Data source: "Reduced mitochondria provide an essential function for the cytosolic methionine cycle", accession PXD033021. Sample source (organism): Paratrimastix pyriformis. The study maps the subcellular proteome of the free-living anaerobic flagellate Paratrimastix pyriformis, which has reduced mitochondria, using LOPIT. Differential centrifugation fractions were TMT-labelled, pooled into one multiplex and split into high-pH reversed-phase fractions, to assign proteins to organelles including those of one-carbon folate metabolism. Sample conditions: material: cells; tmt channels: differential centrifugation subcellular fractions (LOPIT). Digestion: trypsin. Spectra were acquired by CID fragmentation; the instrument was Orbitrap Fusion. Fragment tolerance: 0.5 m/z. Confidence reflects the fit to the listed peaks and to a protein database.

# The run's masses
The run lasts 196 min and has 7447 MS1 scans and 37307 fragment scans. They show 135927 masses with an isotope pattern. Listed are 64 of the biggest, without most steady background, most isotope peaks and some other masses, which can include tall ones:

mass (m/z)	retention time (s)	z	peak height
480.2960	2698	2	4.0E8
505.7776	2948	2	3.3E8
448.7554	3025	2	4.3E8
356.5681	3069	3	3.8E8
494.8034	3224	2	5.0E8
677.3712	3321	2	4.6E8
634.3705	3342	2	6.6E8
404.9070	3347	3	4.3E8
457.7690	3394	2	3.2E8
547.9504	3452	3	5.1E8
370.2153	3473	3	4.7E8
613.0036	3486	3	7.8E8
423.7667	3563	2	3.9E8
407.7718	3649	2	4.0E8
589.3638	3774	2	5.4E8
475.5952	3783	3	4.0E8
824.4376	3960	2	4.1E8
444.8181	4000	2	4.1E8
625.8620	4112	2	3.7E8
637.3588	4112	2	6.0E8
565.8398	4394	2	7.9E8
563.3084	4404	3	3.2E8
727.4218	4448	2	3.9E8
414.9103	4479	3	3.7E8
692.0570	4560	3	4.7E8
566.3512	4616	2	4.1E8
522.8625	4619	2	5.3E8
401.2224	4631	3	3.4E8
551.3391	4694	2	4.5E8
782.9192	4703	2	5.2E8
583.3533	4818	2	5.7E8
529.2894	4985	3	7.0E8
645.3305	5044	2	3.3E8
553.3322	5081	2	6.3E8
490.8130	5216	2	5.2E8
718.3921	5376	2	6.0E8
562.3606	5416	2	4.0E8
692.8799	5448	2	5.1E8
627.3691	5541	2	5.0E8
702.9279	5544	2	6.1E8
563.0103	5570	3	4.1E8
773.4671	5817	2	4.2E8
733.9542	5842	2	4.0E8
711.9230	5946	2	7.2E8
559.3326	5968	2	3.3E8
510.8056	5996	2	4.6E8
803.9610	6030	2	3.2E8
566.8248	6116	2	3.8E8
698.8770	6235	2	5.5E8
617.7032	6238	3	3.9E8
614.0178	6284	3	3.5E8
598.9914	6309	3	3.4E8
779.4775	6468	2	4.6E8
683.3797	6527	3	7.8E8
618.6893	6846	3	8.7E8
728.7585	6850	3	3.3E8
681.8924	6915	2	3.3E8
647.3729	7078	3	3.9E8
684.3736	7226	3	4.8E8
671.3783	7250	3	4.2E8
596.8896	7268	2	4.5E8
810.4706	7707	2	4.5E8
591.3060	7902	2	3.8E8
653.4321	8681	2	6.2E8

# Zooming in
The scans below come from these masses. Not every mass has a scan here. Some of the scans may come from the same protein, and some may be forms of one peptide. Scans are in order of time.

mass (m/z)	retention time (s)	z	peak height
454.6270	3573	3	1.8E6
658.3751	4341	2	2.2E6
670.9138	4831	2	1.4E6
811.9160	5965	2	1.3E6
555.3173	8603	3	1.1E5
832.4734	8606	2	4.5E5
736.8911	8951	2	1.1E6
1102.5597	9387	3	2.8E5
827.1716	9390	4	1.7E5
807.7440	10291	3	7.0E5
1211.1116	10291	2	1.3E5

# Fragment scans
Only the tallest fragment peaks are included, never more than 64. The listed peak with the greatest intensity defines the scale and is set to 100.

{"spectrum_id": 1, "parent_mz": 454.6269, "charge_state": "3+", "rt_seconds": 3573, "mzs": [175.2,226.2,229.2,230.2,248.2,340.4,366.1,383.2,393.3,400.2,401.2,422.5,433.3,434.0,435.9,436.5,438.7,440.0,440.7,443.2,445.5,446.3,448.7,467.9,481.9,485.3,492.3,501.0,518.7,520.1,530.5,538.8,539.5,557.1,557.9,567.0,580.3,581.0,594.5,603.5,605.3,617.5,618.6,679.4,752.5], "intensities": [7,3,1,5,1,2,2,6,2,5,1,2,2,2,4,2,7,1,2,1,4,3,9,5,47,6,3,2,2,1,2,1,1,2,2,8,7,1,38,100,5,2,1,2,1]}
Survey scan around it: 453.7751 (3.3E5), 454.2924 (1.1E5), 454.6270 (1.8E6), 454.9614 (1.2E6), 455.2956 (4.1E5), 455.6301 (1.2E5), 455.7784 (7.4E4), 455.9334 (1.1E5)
Possible peptides:
* [+229.1629]-YVLK[+229.1629]PQR	near certain, 99%
Source protein: Glutathione synthetase (PAPYR_1875, A0ABQ8URH2)
Identified fragments: 175.2 [y1], 383.2 [y3-NH3], 393.3 [b1], 400.2 [y3], 401.2 [y3 iso1], 435.9 [y5++], 448.7 [precursor-H2O+++], 481.9 [b4++], 485.3 [y6++], 492.3 [b2], 594.5 [b6++], 605.3 [b3]

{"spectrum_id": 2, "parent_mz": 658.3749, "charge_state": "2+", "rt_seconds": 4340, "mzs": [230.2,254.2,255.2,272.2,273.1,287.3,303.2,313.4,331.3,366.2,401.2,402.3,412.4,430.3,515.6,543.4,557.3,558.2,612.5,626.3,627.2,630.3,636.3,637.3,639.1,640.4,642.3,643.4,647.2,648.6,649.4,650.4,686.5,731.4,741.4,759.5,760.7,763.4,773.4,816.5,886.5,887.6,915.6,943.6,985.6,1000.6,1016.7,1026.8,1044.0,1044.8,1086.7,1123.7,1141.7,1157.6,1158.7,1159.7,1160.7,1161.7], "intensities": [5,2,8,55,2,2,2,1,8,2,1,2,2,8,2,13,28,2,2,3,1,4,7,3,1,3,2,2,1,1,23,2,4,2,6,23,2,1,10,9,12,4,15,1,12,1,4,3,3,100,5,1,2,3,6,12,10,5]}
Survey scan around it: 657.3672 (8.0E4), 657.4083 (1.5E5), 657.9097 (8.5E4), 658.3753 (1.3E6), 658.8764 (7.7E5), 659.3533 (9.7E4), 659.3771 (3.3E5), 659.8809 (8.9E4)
Possible peptides:
* [+229.1629]-TVLSEGVEPR	near certain, 99%
Source protein: Glutathione synthetase (PAPYR_1875, A0ABQ8URH2)
Identified fragments: 254.2 [y2-H2O], 255.2 [y2-NH3], 272.2 [y2], 303.2 [a1], 331.3 [b1], 401.2 [y3], 402.3 [a2], 430.3 [b2], 543.4 [b3], 557.3 [y5], 558.2 [y5 iso1], 630.3 [b4], 649.4 [precursor-H2O++], 686.5 [y6], 731.4 [a5], 741.4 [b5-H2O], 759.5 [b5], 773.4 [y7], 816.5 [b6], 886.5 [y8], 915.6 [b7], 985.6 [y9], 1044.8 [b8], 1123.7 [b9-H2O], 1141.7 [b9]

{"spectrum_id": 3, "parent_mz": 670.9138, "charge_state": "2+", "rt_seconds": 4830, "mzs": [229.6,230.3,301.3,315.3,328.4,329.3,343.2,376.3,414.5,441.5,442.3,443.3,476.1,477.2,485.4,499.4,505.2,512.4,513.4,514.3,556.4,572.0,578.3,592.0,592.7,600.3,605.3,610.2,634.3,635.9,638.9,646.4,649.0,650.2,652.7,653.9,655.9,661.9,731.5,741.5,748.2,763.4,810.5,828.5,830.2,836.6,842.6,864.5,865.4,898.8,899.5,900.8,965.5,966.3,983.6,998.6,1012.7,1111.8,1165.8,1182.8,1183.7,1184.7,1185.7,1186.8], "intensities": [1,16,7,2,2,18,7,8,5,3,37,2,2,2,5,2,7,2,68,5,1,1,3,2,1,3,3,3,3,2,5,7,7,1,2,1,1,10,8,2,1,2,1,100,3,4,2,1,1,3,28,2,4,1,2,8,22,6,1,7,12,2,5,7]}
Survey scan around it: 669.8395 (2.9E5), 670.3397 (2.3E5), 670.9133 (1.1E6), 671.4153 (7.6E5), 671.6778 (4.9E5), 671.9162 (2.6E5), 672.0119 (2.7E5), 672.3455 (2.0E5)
Possible peptides:
* [+229.1629]-LVGTYTTK[+229.1629]	near certain, 99%
Source protein: Protein kinase domain-containing protein (PAPYR_3633, A0ABQ8UM37)
Identified fragments: 315.3 [a1], 343.2 [b1], 376.3 [y1], 442.3 [b2], 443.3 [b2 iso1], 578.3 [y3], 600.3 [b4], 661.9 [precursor-H2O++], 741.5 [y4], 763.4 [b5], 836.6 [a6], 842.6 [y5], 864.5 [b6], 899.5 [y6], 965.5 [b7], 998.6 [y7]

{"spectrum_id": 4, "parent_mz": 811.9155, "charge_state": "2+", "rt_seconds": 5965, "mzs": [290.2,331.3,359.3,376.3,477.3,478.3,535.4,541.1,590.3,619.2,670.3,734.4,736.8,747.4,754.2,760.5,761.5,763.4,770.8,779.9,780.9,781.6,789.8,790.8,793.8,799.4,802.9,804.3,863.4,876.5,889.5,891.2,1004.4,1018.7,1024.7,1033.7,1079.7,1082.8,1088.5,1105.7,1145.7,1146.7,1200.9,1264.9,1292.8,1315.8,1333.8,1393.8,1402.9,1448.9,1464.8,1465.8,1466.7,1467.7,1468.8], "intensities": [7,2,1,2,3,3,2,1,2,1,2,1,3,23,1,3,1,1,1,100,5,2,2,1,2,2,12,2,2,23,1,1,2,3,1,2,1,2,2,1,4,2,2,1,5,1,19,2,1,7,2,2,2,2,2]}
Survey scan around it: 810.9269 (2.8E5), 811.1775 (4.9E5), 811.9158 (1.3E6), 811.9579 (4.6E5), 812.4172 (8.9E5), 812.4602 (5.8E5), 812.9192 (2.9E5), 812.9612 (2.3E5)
Possible peptides:
* [+229.1629]-TFGPDGSITLDDR	near certain, 99%
Source protein: Protein kinase domain-containing protein (PAPYR_3633, A0ABQ8UM37)
Identified fragments: 290.2 [y2], 331.3 [b1], 535.4 [b3], 747.4 [b5], 802.9 [precursor-H2O++], 876.5 [y8], 1004.4 [b8], 1088.5 [y10], 1145.7 [y11], 1146.7 [y11 iso1], 1292.8 [y12], 1333.8 [b11], 1448.9 [b12]

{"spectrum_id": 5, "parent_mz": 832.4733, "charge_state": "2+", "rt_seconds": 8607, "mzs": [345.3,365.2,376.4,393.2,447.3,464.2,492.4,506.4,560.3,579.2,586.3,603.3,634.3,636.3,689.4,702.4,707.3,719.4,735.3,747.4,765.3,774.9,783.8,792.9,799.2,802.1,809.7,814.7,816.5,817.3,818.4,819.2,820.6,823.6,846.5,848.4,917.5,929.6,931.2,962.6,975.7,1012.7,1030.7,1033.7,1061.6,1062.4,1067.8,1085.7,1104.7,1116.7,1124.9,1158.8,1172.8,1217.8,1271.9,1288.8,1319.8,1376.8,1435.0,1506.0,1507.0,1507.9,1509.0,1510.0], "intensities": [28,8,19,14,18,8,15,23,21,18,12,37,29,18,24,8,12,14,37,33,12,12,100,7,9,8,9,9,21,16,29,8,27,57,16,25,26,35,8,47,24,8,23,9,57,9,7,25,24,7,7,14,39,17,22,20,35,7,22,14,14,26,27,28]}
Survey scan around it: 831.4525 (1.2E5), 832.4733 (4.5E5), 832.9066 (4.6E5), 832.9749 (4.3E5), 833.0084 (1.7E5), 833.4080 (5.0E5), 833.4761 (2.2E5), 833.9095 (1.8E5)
Possible peptides:
* [+229.1629]-DFSGVINVPFALR	near certain, 99%
Source protein: Glutathione synthetase (PAPYR_1875, A0ABQ8URH2)
Identified fragments: 345.3 [b1], 464.2 [a2], 492.4 [b2], 506.4 [y4], 579.2 [b3], 603.3 [y5], 636.3 [b4], 702.4 [y6], 735.3 [b5], 816.5 [y7], 820.6 [a6], 823.6 [precursor-H2O++], 848.4 [b6], 929.6 [y8], 962.6 [b7], 1033.7 [a8], 1061.6 [b8], 1067.8 [y10-H2O], 1085.7 [y10], 1158.8 [b9], 1172.8 [y11], 1288.8 [b10-NH3], 1319.8 [y12], 1376.8 [b11]

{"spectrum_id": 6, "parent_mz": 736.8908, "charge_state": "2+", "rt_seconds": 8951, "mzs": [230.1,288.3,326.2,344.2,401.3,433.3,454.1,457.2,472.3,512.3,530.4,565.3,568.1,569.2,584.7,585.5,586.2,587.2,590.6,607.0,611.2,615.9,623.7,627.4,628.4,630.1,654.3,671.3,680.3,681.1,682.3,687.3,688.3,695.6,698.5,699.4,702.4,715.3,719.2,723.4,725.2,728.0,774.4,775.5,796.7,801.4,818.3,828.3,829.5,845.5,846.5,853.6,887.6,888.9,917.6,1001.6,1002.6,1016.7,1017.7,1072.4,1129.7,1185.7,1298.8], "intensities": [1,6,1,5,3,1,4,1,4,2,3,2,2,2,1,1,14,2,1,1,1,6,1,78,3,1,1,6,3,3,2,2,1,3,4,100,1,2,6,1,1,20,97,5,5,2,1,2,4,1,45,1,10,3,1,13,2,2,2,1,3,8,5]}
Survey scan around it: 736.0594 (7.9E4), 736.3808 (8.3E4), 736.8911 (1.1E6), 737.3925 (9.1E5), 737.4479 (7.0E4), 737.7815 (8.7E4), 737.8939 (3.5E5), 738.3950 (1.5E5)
Possible peptides:
* [+42.0106]-AETQNIFPEILR	near certain, 99%
Source protein: Glutathione synthetase (PAPYR_1875, A0ABQ8URH2)
Identified fragments: 288.3 [y2], 344.2 [b3], 401.3 [y3], 454.1 [b4-H2O], 472.3 [b4], 530.4 [y4], 569.2 [b5-NH3], 586.2 [b5], 587.2 [b5 iso1], 615.9 [y10++], 627.4 [y5], 628.4 [y5 iso1], 699.4 [b6], 728.0 [precursor-H2O++], 774.4 [y6], 775.5 [y6 iso1], 829.5 [b7-NH3], 846.5 [b7], 887.6 [y7], 1001.6 [y8], 1002.6 [y8 iso1], 1129.7 [y9], 1185.7 [b10], 1298.8 [b11]

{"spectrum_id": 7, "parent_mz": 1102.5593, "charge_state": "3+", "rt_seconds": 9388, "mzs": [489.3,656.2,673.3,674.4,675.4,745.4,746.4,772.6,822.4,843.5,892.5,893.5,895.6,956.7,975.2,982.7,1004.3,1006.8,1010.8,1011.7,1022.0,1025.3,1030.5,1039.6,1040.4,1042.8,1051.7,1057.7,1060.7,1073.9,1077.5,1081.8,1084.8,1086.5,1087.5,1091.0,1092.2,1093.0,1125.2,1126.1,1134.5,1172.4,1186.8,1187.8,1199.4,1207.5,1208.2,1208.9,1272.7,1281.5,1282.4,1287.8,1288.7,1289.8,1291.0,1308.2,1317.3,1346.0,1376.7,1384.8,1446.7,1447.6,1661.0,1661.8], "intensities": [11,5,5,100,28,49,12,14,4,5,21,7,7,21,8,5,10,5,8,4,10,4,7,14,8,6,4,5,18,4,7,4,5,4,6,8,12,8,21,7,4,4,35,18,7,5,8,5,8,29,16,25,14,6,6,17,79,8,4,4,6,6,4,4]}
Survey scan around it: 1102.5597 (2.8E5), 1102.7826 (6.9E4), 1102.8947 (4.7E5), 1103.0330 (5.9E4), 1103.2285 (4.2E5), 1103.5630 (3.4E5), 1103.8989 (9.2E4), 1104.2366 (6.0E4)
Possible peptides:
* [+229.1629]-STAPSVALTETPFEDADGTFFFAPGGSK[+229.1629]	near certain, 99%
Source protein: Protein kinase domain-containing protein (PAPYR_3633, A0ABQ8UM37)
Identified fragments: 489.3 [b3], 674.4 [y5], 675.4 [y5 iso1], 745.4 [y6], 746.4 [y6 iso1], 772.6 [b6], 843.5 [b7], 892.5 [y7], 893.5 [y7 iso1], 956.7 [b8], 1039.6 [y8], 1040.4 [y8 iso1], 1057.7 [b9], 1060.7 [y18++ or b19++], 1125.2 [y19++ or b20-H2O++], 1186.8 [y9 or b10], 1281.5 [b22++], 1287.8 [y10 or b11], 1317.3 [y23++], 1384.8 [b12], 1661.0 [b14], 1661.8 [b14 iso1]

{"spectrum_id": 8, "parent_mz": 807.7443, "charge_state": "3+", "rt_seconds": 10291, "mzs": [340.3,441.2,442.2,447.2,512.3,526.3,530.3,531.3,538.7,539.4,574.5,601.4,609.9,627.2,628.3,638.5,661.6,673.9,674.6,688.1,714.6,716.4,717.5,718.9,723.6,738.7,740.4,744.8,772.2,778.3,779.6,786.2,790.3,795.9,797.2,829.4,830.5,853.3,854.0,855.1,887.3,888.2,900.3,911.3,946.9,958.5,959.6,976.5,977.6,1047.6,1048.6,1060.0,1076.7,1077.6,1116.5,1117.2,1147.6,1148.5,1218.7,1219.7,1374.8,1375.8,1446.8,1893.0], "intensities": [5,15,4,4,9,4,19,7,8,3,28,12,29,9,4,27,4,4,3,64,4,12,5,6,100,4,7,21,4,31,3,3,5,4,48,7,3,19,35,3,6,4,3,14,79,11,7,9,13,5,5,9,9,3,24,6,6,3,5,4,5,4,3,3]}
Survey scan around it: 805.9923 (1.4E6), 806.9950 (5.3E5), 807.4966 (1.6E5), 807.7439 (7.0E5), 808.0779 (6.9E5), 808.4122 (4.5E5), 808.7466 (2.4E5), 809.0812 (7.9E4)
Possible peptides:
* [+229.1629]-GAQFDDGGVAAGVAFLDAPELTA	very likely, 90%
Source protein: Glutathione synthetase (PAPYR_1875, A0ABQ8URH2)
Identified fragments: 340.3 [b2-H2O], 512.3 [y5-H2O], 530.3 [y5], 531.3 [y5 iso1], 574.5 [b10++], 601.4 [y6], 609.9 [b11++], 638.5 [b12++], 688.1 [b13++], 716.4 [y7], 717.5 [y7 iso1], 723.6 [b14++], 797.2 [b15++], 829.4 [y8], 830.5 [y8 iso1], 853.3 [b16++], 911.3 [b17++], 946.9 [b18++], 958.5 [y9-H2O], 976.5 [y9], 977.6 [b8], 1047.6 [y10], 1060.0 [b20++], 1076.7 [b9], 1077.6 [b9 iso1], 1116.5 [b21++], 1147.6 [b10], 1148.5 [b10 iso1], 1218.7 [b11], 1219.7 [b11 iso1], 1374.8 [b13], 1375.8 [b13 iso1]

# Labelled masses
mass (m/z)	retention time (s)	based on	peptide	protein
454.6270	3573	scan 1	[+229.1629]-YVLK[+229.1629]PQR	Glutathione synthetase (A0ABQ8URH2)
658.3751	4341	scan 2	[+229.1629]-TVLSEGVEPR	Glutathione synthetase (A0ABQ8URH2)
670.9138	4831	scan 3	[+229.1629]-LVGTYTTK[+229.1629]	Protein kinase domain-containing protein (A0ABQ8UM37)
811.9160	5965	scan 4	[+229.1629]-TFGPDGSITLDDR	Protein kinase domain-containing protein (A0ABQ8UM37)
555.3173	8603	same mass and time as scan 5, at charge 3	[+229.1629]-DFSGVINVPFALR	Glutathione synthetase (A0ABQ8URH2)
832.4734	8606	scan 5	[+229.1629]-DFSGVINVPFALR	Glutathione synthetase (A0ABQ8URH2)
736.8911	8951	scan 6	[+42.0106]-AETQNIFPEILR	Glutathione synthetase (A0ABQ8URH2)
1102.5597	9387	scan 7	[+229.1629]-STAPSVALTETPFEDADGTFFFAPGGSK[+229.1629]	Protein kinase domain-containing protein (A0ABQ8UM37)
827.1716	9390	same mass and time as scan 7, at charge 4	[+229.1629]-STAPSVALTETPFEDADGTFFFAPGGSK[+229.1629]	Protein kinase domain-containing protein (A0ABQ8UM37)
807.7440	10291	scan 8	[+229.1629]-GAQFDDGGVAAGVAFLDAPELTA	Glutathione synthetase (A0ABQ8URH2)
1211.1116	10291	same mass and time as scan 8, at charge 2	[+229.1629]-GAQFDDGGVAAGVAFLDAPELTA	Glutathione synthetase (A0ABQ8URH2)

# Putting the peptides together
- Scans 1, 2, 5, 6 and 8: 5 peptides of Glutathione synthetase (PAPYR_1875, A0ABQ8URH2). These scans cover residues 2-13, 22-34, 90-99, 418-424 and 576-598 of its 598 residues.
- Scans 3, 4 and 7: 3 peptides of Protein kinase domain-containing protein (PAPYR_3633, A0ABQ8UM37). These scans cover residues 138-150, 226-253 and 1390-1397 of its 4056 residues.